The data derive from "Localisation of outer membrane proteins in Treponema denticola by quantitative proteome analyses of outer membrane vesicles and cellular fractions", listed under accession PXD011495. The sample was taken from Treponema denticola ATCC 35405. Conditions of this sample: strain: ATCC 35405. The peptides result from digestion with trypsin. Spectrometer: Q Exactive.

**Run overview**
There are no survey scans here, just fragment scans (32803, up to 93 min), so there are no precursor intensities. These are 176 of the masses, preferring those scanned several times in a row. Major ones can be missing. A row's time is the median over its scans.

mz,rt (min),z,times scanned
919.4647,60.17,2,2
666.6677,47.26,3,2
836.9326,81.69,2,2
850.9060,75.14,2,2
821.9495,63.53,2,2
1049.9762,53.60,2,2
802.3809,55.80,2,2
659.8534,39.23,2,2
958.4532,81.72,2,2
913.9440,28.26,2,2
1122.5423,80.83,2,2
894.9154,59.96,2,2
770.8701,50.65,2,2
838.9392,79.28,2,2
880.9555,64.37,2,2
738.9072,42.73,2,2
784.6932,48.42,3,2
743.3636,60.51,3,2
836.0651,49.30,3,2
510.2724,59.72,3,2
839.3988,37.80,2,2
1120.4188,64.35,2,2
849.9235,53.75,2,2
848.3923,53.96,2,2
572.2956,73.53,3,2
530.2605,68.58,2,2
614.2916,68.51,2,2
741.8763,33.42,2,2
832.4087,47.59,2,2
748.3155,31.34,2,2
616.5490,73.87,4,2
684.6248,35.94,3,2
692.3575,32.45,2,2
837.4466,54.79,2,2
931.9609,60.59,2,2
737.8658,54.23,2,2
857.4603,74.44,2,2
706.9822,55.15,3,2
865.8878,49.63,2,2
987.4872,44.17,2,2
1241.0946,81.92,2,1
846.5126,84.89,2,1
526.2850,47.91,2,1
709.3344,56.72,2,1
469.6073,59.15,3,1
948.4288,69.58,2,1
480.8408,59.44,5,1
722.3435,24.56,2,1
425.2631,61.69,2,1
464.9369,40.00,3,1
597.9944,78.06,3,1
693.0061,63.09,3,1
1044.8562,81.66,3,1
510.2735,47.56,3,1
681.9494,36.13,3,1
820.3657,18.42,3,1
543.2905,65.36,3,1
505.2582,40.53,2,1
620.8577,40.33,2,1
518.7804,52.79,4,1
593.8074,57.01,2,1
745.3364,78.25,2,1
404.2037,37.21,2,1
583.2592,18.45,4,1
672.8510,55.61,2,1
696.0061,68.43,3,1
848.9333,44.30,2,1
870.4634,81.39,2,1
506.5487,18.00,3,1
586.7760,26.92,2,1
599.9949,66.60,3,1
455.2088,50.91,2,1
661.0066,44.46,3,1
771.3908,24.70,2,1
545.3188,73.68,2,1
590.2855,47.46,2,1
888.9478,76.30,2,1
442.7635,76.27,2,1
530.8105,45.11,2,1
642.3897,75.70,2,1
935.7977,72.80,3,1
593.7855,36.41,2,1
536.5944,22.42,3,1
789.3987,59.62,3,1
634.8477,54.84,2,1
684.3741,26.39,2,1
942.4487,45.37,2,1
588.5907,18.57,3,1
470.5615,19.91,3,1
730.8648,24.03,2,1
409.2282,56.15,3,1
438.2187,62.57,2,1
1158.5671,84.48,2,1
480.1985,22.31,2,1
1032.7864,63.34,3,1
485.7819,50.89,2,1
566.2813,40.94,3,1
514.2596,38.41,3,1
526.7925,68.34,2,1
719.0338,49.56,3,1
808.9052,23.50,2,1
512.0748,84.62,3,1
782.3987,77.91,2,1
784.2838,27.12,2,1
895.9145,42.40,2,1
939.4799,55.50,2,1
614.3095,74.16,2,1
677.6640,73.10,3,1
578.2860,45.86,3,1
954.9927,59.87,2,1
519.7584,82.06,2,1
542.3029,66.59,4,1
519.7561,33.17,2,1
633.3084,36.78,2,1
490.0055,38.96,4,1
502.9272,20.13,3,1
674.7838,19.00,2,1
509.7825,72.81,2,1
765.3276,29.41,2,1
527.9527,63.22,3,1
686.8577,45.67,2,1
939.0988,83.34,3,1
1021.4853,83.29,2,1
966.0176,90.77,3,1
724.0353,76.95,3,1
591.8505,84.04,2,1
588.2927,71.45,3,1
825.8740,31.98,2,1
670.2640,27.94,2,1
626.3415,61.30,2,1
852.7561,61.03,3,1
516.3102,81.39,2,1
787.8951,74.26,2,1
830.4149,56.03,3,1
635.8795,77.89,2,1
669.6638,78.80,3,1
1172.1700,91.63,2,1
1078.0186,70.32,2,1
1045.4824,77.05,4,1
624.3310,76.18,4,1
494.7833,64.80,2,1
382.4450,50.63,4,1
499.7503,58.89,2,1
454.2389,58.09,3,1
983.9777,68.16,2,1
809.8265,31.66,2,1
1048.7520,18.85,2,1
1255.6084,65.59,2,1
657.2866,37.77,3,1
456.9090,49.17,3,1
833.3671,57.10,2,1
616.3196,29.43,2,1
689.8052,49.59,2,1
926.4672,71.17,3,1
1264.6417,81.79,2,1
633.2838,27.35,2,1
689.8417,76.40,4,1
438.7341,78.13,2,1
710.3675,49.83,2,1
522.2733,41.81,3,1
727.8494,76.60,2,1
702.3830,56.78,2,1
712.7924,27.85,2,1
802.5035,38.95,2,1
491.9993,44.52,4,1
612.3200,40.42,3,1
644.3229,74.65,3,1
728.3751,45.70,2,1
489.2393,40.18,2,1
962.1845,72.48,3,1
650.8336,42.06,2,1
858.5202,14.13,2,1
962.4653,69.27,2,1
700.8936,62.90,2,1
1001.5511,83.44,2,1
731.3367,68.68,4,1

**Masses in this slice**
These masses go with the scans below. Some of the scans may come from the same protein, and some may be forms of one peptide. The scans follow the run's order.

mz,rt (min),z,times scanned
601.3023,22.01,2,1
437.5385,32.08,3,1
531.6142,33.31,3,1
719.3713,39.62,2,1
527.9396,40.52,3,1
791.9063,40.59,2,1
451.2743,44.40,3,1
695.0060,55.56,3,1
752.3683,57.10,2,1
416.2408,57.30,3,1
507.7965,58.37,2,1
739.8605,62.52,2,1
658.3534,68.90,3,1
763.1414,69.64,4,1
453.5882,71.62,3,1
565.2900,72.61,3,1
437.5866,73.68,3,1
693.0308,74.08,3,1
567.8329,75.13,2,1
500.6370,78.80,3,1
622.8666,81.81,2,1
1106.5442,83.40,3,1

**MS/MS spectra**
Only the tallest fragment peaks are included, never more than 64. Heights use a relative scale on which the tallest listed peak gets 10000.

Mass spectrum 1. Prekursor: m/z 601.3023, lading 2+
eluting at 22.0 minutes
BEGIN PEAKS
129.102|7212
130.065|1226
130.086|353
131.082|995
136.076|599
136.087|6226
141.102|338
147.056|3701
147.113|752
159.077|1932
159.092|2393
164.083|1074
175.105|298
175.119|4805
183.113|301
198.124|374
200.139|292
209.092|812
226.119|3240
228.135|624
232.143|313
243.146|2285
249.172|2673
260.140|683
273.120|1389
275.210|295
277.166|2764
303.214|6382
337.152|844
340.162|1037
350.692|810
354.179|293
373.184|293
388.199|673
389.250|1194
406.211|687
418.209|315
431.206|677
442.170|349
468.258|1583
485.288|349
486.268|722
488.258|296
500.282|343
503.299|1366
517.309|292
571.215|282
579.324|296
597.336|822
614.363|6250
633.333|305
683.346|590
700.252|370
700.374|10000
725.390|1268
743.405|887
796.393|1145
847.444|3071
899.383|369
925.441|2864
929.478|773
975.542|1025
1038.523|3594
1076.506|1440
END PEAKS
Call: TGNWEPQNKK
Probability correct: 99%
Protein: phosphoserine phosphatase (TDE_1977, Q73L88)
Assignments: y1+ (147.11), y2+ (275.21), y3+ (389.25), y4+ (517.31), y5+ (614.36), y6+ (743.41), y7+ (929.48), b2+ (159.08), b3+ (273.12), y1-H2O+ (129.10), y1-NH3+ (130.09), y4-NH3+ (500.28), y5-NH3+ (597.34), y6-H2O+ (725.39), b4-NH3+ (442.17), b5-NH3+ (571.22), a2+ (131.08), int(PQN) (340.16), int(PQNK) (468.26), Imm-W (159.09)
Probably co-isolated: INKFPAKNDR, 2+, precursor 601.84. Ions: y1+ (175.12), b2+ (228.14), b4+ (503.30), y6+ (700.37), y7+ (847.44), y8+ (975.54)

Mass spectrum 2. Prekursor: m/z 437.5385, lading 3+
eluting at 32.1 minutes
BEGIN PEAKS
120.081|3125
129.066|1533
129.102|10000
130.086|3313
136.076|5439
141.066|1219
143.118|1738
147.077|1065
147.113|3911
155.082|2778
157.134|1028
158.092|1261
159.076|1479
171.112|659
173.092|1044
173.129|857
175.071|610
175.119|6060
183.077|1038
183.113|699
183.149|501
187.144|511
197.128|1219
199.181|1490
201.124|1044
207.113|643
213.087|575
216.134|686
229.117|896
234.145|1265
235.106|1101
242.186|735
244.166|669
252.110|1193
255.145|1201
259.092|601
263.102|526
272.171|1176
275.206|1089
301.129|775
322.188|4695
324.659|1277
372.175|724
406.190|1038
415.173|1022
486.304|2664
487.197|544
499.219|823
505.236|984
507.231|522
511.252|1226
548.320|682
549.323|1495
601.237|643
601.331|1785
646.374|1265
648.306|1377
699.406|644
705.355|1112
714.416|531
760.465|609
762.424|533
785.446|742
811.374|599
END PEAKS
Call: EALDAYHNYSK
Probability correct: 99%
Protein: Phosphohexose mutase family protein (TDE_0864, Q73PD5)
Assignments: y1+ (147.11), y2+ (234.15), y4+ (511.25), y5+ (648.31), y5++ (324.66), y6+ (811.37), y6++ (406.19), y8++ (499.22), y1-H2O+ (129.10), y1-NH3+ (130.09), y2-H2O+ (216.13), b2-H2O+ (183.08), a2+ (173.09), int(YHN) (415.17), int(DAYH) (487.20), Imm-Y (136.08)

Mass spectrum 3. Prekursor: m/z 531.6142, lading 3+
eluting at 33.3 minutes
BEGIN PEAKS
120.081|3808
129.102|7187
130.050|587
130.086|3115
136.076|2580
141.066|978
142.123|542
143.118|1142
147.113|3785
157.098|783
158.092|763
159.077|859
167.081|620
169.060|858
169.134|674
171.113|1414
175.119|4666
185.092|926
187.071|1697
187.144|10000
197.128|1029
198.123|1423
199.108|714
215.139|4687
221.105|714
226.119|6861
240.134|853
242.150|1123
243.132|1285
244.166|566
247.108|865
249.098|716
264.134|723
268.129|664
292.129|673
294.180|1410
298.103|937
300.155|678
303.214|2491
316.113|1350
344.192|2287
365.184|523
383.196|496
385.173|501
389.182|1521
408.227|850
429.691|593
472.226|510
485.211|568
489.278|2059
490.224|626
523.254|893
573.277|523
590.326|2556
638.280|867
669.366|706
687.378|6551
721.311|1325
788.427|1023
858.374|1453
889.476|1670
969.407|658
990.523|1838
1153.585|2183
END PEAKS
Call: TLPQYTTTPTGEKR
Probability correct: 99%
Protein: Phosphohexose mutase family protein (TDE_0864, Q73PD5)
Assignments: y1+ (175.12), y2+ (303.21), y4+ (489.28), y5+ (590.33), y6+ (687.38), y6++ (344.19), y7+ (788.43), y8+ (889.48), y9+ (990.52), y10+ (1153.59), b2+ (215.14), y1-NH3+ (158.09), y6-H2O+ (669.37), b2-H2O+ (197.13), b3-H2O+ (294.18), a2+ (187.14), int(TG-H2O) (141.07), int(TG) (159.08), int(GE-H2O) (169.06), int(TP-CO) (171.11), int(GE) (187.07), int(PQ-CO) (198.12), int(TP) (199.11), int(PQ) (226.12), int(QY-CO) (264.13), int(QY) (292.13), int(TTP) (300.16), int(PTGE) (385.17), int(PQY) (389.18), Imm-Y (136.08)

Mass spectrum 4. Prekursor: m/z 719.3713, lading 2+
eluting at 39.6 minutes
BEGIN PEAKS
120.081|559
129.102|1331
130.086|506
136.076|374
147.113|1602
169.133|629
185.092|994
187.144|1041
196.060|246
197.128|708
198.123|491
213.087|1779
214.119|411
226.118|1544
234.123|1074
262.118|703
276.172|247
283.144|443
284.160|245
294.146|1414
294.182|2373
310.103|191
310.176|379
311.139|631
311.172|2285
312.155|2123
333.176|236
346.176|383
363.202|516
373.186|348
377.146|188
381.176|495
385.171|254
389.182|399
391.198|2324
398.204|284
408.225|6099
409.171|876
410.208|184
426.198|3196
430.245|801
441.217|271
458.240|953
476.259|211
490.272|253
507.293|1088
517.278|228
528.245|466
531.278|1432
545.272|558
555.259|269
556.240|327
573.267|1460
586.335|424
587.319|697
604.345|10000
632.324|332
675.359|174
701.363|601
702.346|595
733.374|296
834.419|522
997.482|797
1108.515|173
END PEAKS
Call: TLPQYTTTPTGEK isolated at M+1
Probability correct: 99%
Protein: Phosphohexose mutase family protein (TDE_0864, Q73PD5)
Assignments: y1+ (147.11), y3+ (333.18), y5+ (531.28), y6+ (632.32), y7+ (733.37), y8+ (834.42), y9+ (997.48), y1-H2O+ (129.10), y1-NH3+ (130.09), y10-NH3+ (1108.52), b2-H2O+ (197.13), b3-H2O+ (294.18), a2+ (187.14), Imm-Y (136.08)

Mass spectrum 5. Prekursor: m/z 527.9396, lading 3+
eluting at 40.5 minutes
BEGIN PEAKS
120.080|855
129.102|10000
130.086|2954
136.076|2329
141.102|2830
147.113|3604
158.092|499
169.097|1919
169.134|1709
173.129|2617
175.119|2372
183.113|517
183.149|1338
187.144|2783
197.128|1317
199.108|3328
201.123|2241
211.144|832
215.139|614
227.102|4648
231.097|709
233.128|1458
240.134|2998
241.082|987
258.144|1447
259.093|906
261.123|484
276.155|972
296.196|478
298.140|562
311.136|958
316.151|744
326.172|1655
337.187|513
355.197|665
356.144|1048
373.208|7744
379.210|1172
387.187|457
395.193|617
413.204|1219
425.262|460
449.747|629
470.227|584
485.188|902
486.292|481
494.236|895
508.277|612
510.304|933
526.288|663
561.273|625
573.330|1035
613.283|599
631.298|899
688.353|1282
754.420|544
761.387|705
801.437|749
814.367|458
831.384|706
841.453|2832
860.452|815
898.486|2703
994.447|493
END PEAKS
Call: APEEEKPLDSLPEK
Probability correct: 99%
Protein: phosphoserine phosphatase (TDE_1977, Q73L88)
Assignments: y1+ (147.11), y2+ (276.16), y3+ (373.21), y4+ (486.29), y5+ (573.33), y6+ (688.35), y7+ (801.44), y8+ (898.49), y8++ (449.75), b2+ (169.10), b3+ (298.14), y1-H2O+ (129.10), y1-NH3+ (130.09), y2-H2O+ (258.14), y3-H2O+ (355.20), a2+ (141.10), int(LDS) (316.15), int(PLD) (326.17), int(PEE) (356.14), int(EEK) (387.19), int(PLDS) (413.20), int(PEEE) (485.19), int(PLDSL) (526.29), int(PEEEK) (613.28)

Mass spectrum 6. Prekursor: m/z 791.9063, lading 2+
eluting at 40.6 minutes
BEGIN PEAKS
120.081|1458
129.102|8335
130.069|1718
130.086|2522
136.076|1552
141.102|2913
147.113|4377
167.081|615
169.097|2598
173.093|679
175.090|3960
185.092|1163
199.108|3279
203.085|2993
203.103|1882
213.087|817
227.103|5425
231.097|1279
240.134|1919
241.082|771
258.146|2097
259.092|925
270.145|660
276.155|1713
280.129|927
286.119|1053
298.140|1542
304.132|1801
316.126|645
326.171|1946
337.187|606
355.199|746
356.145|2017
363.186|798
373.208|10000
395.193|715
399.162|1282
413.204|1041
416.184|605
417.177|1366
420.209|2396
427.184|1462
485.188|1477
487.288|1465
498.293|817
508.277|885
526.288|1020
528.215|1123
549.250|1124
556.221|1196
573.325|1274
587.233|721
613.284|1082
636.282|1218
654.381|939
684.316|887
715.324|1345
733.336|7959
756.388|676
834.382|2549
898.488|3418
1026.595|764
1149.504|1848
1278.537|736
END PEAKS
Call: APEEEKPLDSLPEK isolated at M+1
Probability correct: 99%
Protein: phosphoserine phosphatase (TDE_1977, Q73L88)
Assignments: y1+ (147.11), y2+ (276.16), y3+ (373.21), y5+ (573.33), y8+ (898.49), b2+ (169.10), b3+ (298.14), b4+ (427.18), b5+ (556.22), b6+ (684.32), y1-H2O+ (129.10), y1-NH3+ (130.09), y2-H2O+ (258.15), y3-H2O+ (355.20), b3-H2O+ (280.13), a2+ (141.10), a3+ (270.15), int(PLD) (326.17), int(PEE) (356.15), int(PLDS) (413.20), int(PEEE) (485.19), int(PLDSL) (526.29), int(PEEEK) (613.28)

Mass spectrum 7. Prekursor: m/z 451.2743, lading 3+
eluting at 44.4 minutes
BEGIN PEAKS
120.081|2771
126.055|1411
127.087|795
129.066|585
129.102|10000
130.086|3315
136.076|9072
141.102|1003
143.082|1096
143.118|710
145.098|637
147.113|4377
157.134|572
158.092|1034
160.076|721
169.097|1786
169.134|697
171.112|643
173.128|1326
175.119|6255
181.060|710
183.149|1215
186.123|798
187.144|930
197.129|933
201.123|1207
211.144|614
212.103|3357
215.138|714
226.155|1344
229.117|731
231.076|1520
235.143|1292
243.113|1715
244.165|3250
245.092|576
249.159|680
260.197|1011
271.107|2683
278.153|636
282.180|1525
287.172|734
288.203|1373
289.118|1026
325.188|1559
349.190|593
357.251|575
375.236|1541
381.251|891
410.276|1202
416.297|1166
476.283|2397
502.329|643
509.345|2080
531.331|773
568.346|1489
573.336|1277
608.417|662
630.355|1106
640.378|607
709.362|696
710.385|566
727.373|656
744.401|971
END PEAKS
Call: KPAIVVNGPTSLR
Probability correct: 99%
Protein: Phosphohexose mutase family protein (TDE_0864, Q73PD5)
Assignments: y1+ (175.12), y2+ (288.20), y3+ (375.24), y4+ (476.28), y5+ (573.34), y5++ (287.17), y6+ (630.36), y7+ (744.40), b2+ (226.16), b4+ (410.28), b5+ (509.35), b6+ (608.42), y1-NH3+ (158.09), y7-NH3+ (727.37), b4-NH3++ (197.13), int(PAI) (282.18), int(PAIV) (381.25)

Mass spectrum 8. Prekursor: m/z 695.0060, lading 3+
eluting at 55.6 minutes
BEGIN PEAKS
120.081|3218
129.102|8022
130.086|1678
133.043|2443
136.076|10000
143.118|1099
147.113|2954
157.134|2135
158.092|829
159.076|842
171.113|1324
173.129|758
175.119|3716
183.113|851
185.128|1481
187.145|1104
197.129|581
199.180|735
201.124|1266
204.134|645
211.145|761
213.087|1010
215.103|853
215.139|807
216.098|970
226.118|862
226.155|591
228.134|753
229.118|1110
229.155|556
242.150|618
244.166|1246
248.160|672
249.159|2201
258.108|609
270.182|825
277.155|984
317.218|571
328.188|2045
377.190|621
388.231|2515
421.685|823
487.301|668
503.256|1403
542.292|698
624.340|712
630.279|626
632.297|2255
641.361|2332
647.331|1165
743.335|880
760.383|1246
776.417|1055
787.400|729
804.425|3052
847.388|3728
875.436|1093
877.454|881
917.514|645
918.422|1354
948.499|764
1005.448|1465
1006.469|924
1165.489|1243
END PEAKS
Call: KNGIEVYIC[+57.0215]SASQEDNVR isolated at M+1
Probability correct: 99%
Protein: phosphoserine phosphatase (TDE_1977, Q73L88)
Assignments: y1+ (175.12), y3+ (388.23), y4+ (503.26), y5+ (632.30), y7+ (847.39), y8+ (918.42), y9+ (1005.45), y10+ (1165.49), b5+ (542.29), b6+ (641.36), b7+ (804.43), b8+ (917.51), y1-NH3+ (158.09), y6-NH3+ (743.34), b2-NH3+ (226.12), b6-NH3+ (624.34), b7-NH3+ (787.40), Imm-C(cam) (133.04), Imm-Y (136.08)

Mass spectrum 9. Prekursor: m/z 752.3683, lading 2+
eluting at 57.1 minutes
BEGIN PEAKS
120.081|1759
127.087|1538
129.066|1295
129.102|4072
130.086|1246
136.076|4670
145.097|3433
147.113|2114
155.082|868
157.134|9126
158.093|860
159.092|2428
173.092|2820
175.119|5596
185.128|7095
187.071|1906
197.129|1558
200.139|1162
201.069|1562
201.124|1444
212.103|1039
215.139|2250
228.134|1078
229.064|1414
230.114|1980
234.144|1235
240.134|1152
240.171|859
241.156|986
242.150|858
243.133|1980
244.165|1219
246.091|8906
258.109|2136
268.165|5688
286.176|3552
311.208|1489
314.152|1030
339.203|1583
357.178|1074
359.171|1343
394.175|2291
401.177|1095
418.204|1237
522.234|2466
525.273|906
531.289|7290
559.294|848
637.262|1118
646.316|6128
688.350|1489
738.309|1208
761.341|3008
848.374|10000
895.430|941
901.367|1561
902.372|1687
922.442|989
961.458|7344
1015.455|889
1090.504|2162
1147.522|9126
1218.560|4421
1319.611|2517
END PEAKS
Call: ALTAGELSDDLNER
Probability correct: 99%
Protein: phosphoserine phosphatase (TDE_1977, Q73L88)
Assignments: y1+ (175.12), y3+ (418.20), y4+ (531.29), y5+ (646.32), y6+ (761.34), y7+ (848.37), y8+ (961.46), y9+ (1090.50), y10+ (1147.52), y11+ (1218.56), y12+ (1319.61), b2+ (185.13), b3+ (286.18), y1-NH3+ (158.09), y3-NH3+ (401.18), b3-H2O+ (268.17), b4-H2O+ (339.20), a2+ (157.13), int(AG) (129.07), int(TA-CO) (145.10), int(TA-H2O) (155.08), int(TA) (173.09), int(GE) (187.07), int(LT-H2O) (197.13), int(LN-CO) (200.14), int(LS) (201.12), int(TAG-H2O) (212.10), int(LT) (215.14), int(LN) (228.13), int(TAG) (230.11), int(EL) (243.13), int(AGE) (258.11), int(LNE) (357.18)
Probably co-isolated: MNIEIYTDGAC[+57.0215]SK, 2+, precursor 751.34. Ions: y1+ (147.11), y2+ (234.14), b2+ (246.09), y3+ (394.18), y5+ (522.23), y6+ (637.26), y7+ (738.31), y8+ (901.37)

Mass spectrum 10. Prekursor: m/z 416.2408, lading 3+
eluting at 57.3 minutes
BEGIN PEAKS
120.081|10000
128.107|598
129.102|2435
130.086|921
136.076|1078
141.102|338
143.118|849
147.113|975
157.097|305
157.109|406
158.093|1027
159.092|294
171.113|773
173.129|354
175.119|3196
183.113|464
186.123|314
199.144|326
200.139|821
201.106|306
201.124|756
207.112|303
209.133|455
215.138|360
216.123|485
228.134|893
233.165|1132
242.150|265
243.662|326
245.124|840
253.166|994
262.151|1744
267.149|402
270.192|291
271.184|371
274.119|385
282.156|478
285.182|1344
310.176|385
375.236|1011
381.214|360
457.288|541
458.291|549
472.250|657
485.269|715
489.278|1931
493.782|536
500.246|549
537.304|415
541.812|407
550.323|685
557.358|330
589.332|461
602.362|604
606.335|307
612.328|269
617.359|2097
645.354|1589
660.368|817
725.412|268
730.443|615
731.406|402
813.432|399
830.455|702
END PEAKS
Call: FIRPMLNISR
Probability correct: 99%
Protein: tRNA(Ile)-lysidine synthase (tilS, Q73N15)
Assignments: y1+ (175.12), y2+ (262.15), y3+ (375.24), y4+ (489.28), y5+ (602.36), y7+ (830.46), y8++ (493.78), y9++ (550.32), b3++ (209.13), b5+ (645.35), y1-H2O+ (157.11), y1-NH3+ (158.09), y2-NH3+ (245.12), y4-NH3+ (472.25), y7-NH3+ (813.43), y8-NH3++ (485.27), y9-NH3++ (541.81), a2+ (233.17), a5+ (617.36), int(IS-CO) (173.13), int(IS-H2O) (183.11), int(LN-CO) (200.14), int(IS) (201.12), int(LN) (228.13), int(IR) (270.19), Imm-F (120.08)

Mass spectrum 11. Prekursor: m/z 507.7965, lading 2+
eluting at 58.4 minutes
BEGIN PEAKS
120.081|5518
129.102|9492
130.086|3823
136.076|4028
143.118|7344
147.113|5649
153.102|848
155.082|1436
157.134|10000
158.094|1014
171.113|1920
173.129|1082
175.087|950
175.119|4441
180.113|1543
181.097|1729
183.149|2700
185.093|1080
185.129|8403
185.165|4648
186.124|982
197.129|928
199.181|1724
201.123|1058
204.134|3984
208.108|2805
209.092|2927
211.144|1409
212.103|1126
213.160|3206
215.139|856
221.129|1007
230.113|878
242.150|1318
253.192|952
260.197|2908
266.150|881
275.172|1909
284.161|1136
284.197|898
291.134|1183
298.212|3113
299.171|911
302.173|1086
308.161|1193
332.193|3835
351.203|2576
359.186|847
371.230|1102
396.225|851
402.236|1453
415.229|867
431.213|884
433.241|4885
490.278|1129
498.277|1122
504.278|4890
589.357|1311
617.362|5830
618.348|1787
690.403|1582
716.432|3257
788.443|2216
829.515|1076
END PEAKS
Call: NPLTSIEIK
Probability correct: 90%
Protein: ABC transporter, ATP-binding/permease protein (TDE_0372, Q73QS1)
Assignments: y1+ (147.11), y2+ (260.20), y5+ (589.36), y6+ (690.40), b2+ (212.10), y1-H2O+ (129.10), y1-NH3+ (130.09), y3-H2O+ (371.23), b3-NH3+ (308.16)

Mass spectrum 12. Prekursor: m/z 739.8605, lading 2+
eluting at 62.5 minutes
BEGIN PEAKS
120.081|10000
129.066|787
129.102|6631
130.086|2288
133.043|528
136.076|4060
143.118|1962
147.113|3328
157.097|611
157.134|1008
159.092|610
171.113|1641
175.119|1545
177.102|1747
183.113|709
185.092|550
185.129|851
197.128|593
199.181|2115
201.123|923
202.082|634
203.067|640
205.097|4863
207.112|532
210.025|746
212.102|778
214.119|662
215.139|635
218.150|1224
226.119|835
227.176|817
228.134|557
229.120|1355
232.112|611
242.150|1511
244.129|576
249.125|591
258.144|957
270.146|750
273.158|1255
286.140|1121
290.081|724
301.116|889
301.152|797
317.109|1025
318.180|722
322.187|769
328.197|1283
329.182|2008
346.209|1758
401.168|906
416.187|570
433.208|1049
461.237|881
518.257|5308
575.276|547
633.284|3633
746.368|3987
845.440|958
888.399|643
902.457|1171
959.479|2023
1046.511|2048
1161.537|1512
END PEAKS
Call: FGLDSGGVLDGDQAK
Probability correct: 99%
Protein: Phosphohexose mutase family protein (TDE_0864, Q73PD5)
Assignments: y1+ (147.11), y2+ (218.15), y3+ (346.21), y4+ (461.24), y5+ (518.26), y6+ (633.28), y7+ (746.37), y8+ (845.44), y9+ (902.46), y10+ (959.48), y11+ (1046.51), y12+ (1161.54), b2+ (205.10), b3+ (318.18), b4+ (433.21), y1-H2O+ (129.10), y1-NH3+ (130.09), y2-NH3+ (201.12), y3-H2O+ (328.20), y3-NH3+ (329.18), a2+ (177.10), int(GL-CO) (143.12), int(GV) (157.10), int(GL) (171.11), int(SGG) (202.08), int(DS) (203.07), int(GGV) (214.12), int(LD) (229.12), int(GLD) (286.14), int(GDQ) (301.12), int(SGGV) (301.15), int(DSGG) (317.11), int(LDGD) (401.17), Imm-F (120.08)

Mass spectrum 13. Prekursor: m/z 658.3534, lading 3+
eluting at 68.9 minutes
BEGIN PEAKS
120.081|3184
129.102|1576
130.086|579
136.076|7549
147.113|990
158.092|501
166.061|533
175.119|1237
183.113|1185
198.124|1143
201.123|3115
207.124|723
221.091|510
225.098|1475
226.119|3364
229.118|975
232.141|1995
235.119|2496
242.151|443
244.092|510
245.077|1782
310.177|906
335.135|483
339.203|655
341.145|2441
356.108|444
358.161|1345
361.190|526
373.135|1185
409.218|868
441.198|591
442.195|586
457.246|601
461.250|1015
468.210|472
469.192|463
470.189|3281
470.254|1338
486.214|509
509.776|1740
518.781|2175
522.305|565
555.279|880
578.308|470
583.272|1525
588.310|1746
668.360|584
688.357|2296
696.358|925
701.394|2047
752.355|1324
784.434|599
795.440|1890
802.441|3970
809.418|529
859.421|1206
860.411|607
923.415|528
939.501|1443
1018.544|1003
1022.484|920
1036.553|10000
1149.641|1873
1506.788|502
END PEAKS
Call: AGIPQDEILPHTINLEGR
Probability correct: 99%
Protein: phosphoserine phosphatase (TDE_1977, Q73L88)
Assignments: y1+ (175.12), y2+ (232.14), y5+ (588.31), y6+ (701.39), y7+ (802.44), y8+ (939.50), y8++ (470.25), y9+ (1036.55), y9++ (518.78), y10+ (1149.64), y13+ (1506.79), b3+ (242.15), b4+ (339.20), y1-NH3+ (158.09), y7-H2O+ (784.43), y8-H2O++ (461.25), y9-H2O+ (1018.54), y9-H2O++ (509.78), y14-NH3++ (809.42), int(PQD) (341.15), int(DEI) (358.16), int(QDE) (373.14), int(PQDE) (470.19), int(PQDEI) (583.27), int(PQDEIL) (696.36)
Probably co-isolated: HSIAIPLGAFYK, 2+, precursor 658.87. Ions: y1+ (147.11), b2+ (225.10), y2+ (310.18), b4+ (409.22), y3+ (457.25), b5+ (522.31), y7+ (795.44)

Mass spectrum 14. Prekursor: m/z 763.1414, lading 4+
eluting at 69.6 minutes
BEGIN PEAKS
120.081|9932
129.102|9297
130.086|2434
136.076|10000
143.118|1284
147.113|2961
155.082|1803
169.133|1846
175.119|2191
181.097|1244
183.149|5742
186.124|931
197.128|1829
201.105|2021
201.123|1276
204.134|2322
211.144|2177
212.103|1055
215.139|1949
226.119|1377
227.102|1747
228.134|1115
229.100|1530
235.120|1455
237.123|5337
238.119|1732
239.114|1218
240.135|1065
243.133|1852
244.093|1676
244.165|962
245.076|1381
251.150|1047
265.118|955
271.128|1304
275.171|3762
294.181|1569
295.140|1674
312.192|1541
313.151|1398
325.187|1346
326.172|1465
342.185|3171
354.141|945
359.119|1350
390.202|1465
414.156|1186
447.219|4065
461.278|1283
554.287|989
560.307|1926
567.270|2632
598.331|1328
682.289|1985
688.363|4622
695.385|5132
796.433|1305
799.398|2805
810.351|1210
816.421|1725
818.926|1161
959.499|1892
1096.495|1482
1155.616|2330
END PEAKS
Call: no reliable match

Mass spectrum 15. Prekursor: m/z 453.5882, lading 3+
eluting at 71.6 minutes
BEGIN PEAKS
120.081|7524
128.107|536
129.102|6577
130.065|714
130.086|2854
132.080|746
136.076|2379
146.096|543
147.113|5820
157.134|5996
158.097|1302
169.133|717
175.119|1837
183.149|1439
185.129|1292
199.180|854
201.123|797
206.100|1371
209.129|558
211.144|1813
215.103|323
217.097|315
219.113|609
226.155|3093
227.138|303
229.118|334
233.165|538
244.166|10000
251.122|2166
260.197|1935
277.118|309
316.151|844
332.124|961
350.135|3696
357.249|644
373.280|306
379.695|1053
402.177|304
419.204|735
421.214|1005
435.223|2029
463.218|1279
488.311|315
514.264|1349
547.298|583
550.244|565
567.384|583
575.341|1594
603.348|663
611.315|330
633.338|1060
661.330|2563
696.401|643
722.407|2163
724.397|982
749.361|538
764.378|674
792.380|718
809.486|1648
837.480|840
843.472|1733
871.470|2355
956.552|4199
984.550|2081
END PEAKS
Call: not identified

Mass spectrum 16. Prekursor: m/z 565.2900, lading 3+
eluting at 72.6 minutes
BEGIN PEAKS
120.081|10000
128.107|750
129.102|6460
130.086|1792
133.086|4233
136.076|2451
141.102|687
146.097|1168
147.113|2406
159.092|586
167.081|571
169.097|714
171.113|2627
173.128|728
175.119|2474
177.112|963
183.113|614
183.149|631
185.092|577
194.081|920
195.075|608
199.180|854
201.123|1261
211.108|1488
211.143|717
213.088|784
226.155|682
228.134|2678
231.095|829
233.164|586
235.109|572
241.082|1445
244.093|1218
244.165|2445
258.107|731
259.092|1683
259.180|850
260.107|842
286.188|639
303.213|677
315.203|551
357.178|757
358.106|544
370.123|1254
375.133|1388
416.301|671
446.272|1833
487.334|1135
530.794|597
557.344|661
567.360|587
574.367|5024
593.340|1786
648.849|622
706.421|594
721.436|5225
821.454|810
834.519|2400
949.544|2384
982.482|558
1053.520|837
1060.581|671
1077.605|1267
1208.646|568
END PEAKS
Call: VQEEMQDLFSALRK
Probability correct: 99%
Protein: phosphoserine phosphatase (TDE_1977, Q73L88)
Assignments: y1+ (147.11), y2+ (303.21), y3+ (416.30), y4+ (487.33), y5+ (574.37), y6+ (721.44), y7+ (834.52), y8+ (949.54), y9+ (1077.61), y10+ (1208.65), b2+ (228.13), b3+ (357.18), y1-H2O+ (129.10), y1-NH3+ (130.09), y2-NH3+ (286.19), y5-NH3+ (557.34), y9-NH3+ (1060.58), y9-NH3++ (530.79), b2-NH3+ (211.11), int(EE-CO) (231.10), int(FS) (235.11), int(EE-H2O) (241.08), int(QD) (244.09), int(QE) (258.11), int(EE) (259.09), int(MQ) (260.11), int(MQD) (375.13), Imm-F (120.08)

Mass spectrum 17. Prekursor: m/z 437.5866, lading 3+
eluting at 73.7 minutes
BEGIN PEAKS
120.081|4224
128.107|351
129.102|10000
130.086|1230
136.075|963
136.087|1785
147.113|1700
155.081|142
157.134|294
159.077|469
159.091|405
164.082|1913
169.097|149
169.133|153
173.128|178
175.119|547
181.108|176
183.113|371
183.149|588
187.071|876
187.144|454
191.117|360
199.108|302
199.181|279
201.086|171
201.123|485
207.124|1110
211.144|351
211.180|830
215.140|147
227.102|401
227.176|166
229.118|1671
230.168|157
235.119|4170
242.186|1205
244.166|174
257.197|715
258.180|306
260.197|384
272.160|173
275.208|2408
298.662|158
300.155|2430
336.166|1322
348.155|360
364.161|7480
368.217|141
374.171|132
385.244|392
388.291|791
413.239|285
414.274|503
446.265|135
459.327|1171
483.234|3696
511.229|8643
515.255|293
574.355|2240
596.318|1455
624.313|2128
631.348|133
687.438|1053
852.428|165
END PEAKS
Call: unassigned

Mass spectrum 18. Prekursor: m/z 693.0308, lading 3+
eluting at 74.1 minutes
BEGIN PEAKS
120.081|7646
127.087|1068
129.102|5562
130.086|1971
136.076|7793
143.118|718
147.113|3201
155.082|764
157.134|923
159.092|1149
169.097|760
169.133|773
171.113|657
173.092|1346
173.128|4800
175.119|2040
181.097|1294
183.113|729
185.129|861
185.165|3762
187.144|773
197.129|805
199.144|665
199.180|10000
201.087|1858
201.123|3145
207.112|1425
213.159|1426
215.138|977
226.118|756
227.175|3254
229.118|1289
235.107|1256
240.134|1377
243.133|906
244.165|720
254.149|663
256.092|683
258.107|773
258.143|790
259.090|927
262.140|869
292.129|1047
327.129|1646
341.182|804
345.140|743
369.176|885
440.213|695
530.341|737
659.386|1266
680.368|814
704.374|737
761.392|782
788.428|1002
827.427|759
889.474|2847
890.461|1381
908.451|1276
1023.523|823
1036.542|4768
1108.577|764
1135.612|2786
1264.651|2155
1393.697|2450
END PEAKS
Call: LIAEGSIEEVFTEENLRK
Probability correct: 99%
Protein: Zinc ABC transporter, ATP-binding protein (troB, Q73ND0)
Assignments: y1+ (147.11), y4+ (530.34), y5+ (659.39), y6+ (788.43), y7+ (889.47), y8+ (1036.54), y9+ (1135.61), y10+ (1264.65), y11+ (1393.70), b2+ (227.18), y1-H2O+ (129.10), y1-NH3+ (130.09), a2+ (199.18), int(GSI-H2O) (240.13), int(AEG) (258.11), int(GSI) (258.14), int(AEGS) (345.14), Imm-F (120.08)

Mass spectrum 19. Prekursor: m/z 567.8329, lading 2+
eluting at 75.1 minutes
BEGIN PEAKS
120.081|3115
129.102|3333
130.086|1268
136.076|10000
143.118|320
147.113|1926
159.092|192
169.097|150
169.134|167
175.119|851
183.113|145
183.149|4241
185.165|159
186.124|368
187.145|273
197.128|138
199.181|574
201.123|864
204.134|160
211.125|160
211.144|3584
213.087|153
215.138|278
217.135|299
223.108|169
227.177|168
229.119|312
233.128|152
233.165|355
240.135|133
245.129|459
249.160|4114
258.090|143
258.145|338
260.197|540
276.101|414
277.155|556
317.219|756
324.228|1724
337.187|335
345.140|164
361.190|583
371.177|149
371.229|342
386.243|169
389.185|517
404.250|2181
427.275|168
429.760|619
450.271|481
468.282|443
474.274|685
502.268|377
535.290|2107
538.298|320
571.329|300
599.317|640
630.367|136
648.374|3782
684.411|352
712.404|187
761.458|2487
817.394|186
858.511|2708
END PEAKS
Call: IYPLLMSGIK
Probability correct: 99%
Protein: phosphoserine phosphatase (TDE_1977, Q73L88)
Assignments: y1+ (147.11), y2+ (260.20), y3+ (317.22), y4+ (404.25), y5+ (535.29), y6+ (648.37), y7+ (761.46), y8+ (858.51), y8++ (429.76), b2+ (277.16), y1-H2O+ (129.10), y1-NH3+ (130.09), y4-H2O+ (386.24), y6-H2O+ (630.37), a2+ (249.16), int(PL-CO) (183.15), int(LL-CO) (199.18), int(PL) (211.14), int(LM-CO) (217.14), int(LL) (227.18), int(SGI-H2O) (240.14), int(LM) (245.13), int(MSG-H2O) (258.09), int(SGI) (258.15), int(MSG) (276.10), int(PLL) (324.23), int(LMSG) (389.19), int(PLLMSG) (599.32), Imm-Y (136.08)

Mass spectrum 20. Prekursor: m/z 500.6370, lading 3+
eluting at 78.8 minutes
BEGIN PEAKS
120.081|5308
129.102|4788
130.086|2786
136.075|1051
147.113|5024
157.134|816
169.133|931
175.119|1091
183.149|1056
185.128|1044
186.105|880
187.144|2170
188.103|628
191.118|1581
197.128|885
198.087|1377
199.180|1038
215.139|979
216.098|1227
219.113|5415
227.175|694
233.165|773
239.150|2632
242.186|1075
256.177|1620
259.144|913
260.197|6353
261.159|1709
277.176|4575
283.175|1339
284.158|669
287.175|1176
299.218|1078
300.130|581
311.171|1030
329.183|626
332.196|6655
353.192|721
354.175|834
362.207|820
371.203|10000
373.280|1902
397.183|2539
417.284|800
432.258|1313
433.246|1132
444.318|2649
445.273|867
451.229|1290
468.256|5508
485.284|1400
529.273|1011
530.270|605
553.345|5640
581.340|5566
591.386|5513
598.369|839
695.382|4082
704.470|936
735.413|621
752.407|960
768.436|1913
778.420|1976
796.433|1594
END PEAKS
Call: VRDPINTIFAILK
Probability correct: 99%
Protein: Phosphohexose mutase family protein (TDE_0864, Q73PD5)
Assignments: y1+ (147.11), y2+ (260.20), y3+ (373.28), y3++ (187.14), y4+ (444.32), y5+ (591.39), y6+ (704.47), b2+ (256.18), b3+ (371.20), b3++ (186.11), b4+ (468.26), b5+ (581.34), b6+ (695.38), b7+ (796.43), y1-H2O+ (129.10), y1-NH3+ (130.09), y2-H2O+ (242.19), b2-NH3+ (239.15), b2-NH3++ (120.08), b3-H2O+ (353.19), b3-NH3+ (354.18), b4-NH3+ (451.23), b7-H2O+ (778.42), a5+ (553.35), a7+ (768.44), int(AI-CO) (157.13), int(AI) (185.13), int(NT-CO) (188.10), int(FA-CO) (191.12), int(TI-H2O) (197.13), int(NT-H2O) (198.09), int(IL-CO) (199.18), int(TI) (215.14), int(NT) (216.10), int(FA) (219.11), int(IL) (227.18), int(IF-CO) (233.17), int(IF) (261.16), int(INT-H2O) (311.17), int(INT) (329.18), int(IFA) (332.20), int(TIF) (362.21), int(TIFA) (433.25)

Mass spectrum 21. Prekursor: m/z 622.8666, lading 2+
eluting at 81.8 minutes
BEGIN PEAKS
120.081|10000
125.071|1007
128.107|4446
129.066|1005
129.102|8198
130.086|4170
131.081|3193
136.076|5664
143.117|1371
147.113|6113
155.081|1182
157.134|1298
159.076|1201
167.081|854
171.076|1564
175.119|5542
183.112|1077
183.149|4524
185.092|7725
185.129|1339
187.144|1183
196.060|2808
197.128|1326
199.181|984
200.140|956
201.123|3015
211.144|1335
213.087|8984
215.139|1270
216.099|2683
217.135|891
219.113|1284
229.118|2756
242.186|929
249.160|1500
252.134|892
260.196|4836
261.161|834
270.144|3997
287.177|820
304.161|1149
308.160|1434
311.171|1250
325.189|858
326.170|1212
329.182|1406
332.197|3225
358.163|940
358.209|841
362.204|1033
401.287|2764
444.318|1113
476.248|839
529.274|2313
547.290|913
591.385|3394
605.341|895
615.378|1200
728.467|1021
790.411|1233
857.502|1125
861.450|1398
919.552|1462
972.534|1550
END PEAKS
Against scan 20, this peptide measures about 255.17 Da lighter. The peaks in common include that scan's y1+, y2+, y4+ and y5+. Shifted by that mass: that scan's b4+ to 213.09 (b2+ here), b5+ to 326.17 (b3+ here).
Call: DPINTIFAILK
Probability correct: 99%
Protein: Phosphohexose mutase family protein (TDE_0864, Q73PD5)
Assignments: y1+ (147.11), y2+ (260.20), y4+ (444.32), y5+ (591.39), y8+ (919.55), b2+ (213.09), b3+ (326.17), y1-H2O+ (129.10), y1-NH3+ (130.09), y2-H2O+ (242.19), b3-H2O+ (308.16), a2+ (185.09), int(INT-H2O) (311.17), int(PIN) (325.19), int(INT) (329.18), int(IFA) (332.20), int(TIF) (362.20), int(NTIF) (476.25), Imm-F (120.08)

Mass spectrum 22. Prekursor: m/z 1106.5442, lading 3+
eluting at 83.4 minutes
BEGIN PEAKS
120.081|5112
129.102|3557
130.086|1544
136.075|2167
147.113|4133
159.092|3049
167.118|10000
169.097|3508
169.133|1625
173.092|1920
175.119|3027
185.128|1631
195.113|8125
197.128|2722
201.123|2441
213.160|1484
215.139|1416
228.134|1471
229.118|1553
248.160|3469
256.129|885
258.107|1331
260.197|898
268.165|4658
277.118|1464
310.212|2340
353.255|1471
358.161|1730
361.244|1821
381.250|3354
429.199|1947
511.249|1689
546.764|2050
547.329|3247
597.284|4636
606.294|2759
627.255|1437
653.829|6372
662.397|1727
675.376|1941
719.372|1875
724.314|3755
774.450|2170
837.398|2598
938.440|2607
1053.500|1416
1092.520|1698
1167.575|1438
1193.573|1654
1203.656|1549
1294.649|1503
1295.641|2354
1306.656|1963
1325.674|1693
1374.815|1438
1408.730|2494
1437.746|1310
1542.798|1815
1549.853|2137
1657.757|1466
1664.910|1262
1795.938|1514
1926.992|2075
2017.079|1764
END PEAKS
Call: APVLIAGDGDGDFYMMDAFKDEALILIFNR
Probability correct: 90%
Protein: phosphoserine phosphatase (TDE_1977, Q73L88)
Assignments: y1+ (175.12), y5+ (662.40), y14+ (1664.91), y15+ (1795.94), y16+ (1926.99), b2+ (169.10), b3+ (268.17), b4+ (381.25), y19-H2O++ (1167.58), a4+ (353.26), int(PVL) (310.21), int(DEAL) (429.20), Imm-F (120.08), Imm-Y (136.08)

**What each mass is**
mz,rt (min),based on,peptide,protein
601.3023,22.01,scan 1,TGNWEPQNKK,phosphoserine phosphatase (Q73L88)
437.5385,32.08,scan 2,EALDAYHNYSK,Phosphohexose mutase family protein (Q73PD5)
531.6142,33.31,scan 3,TLPQYTTTPTGEKR,Phosphohexose mutase family protein (Q73PD5)
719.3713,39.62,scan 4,TLPQYTTTPTGEK isolated at M+1,Phosphohexose mutase family protein (Q73PD5)
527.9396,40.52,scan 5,APEEEKPLDSLPEK,phosphoserine phosphatase (Q73L88)
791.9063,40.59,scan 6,APEEEKPLDSLPEK isolated at M+1,phosphoserine phosphatase (Q73L88)
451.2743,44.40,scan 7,KPAIVVNGPTSLR,Phosphohexose mutase family protein (Q73PD5)
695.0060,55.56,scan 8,KNGIEVYIC[+57.0215]SASQEDNVR isolated at M+1,phosphoserine phosphatase (Q73L88)
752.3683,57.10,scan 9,ALTAGELSDDLNER,phosphoserine phosphatase (Q73L88)
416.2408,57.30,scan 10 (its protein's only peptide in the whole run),FIRPMLNISR,tilS (rests on one peptide)
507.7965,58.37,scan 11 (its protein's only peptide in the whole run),NPLTSIEIK,"ABC transporter, ATP-binding/permease protein (Q73QS1) (rests on one peptide)"
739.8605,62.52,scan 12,FGLDSGGVLDGDQAK,Phosphohexose mutase family protein (Q73PD5)
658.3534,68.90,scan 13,AGIPQDEILPHTINLEGR,phosphoserine phosphatase (Q73L88)
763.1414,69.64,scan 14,no label,-
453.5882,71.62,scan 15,no label,-
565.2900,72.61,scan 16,VQEEMQDLFSALRK,phosphoserine phosphatase (Q73L88)
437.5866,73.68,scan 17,no label,-
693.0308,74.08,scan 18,LIAEGSIEEVFTEENLRK,troB
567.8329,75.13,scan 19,IYPLLMSGIK,phosphoserine phosphatase (Q73L88)
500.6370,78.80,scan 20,VRDPINTIFAILK,Phosphohexose mutase family protein (Q73PD5)
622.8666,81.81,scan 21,DPINTIFAILK,Phosphohexose mutase family protein (Q73PD5)
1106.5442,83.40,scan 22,APVLIAGDGDGDFYMMDAFKDEALILIFNR,phosphoserine phosphatase (Q73L88)

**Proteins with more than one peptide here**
- Scans 1, 5, 6, 8, 9, 13, 16, 19 and 22: 8 peptides of phosphoserine phosphatase (TDE_1977, Q73L88). These scans cover residues 19-28, 84-115, 220-250, 312-341, 349-358 and 383-396 of its 396 residues.
- Scans 2, 3, 4, 7, 12, 20 and 21: 7 peptides of Phosphohexose mutase family protein (TDE_0864, Q73PD5). These scans cover residues 137-151, 195-205, 363-375, 429-441 and 480-493 of its 617 residues.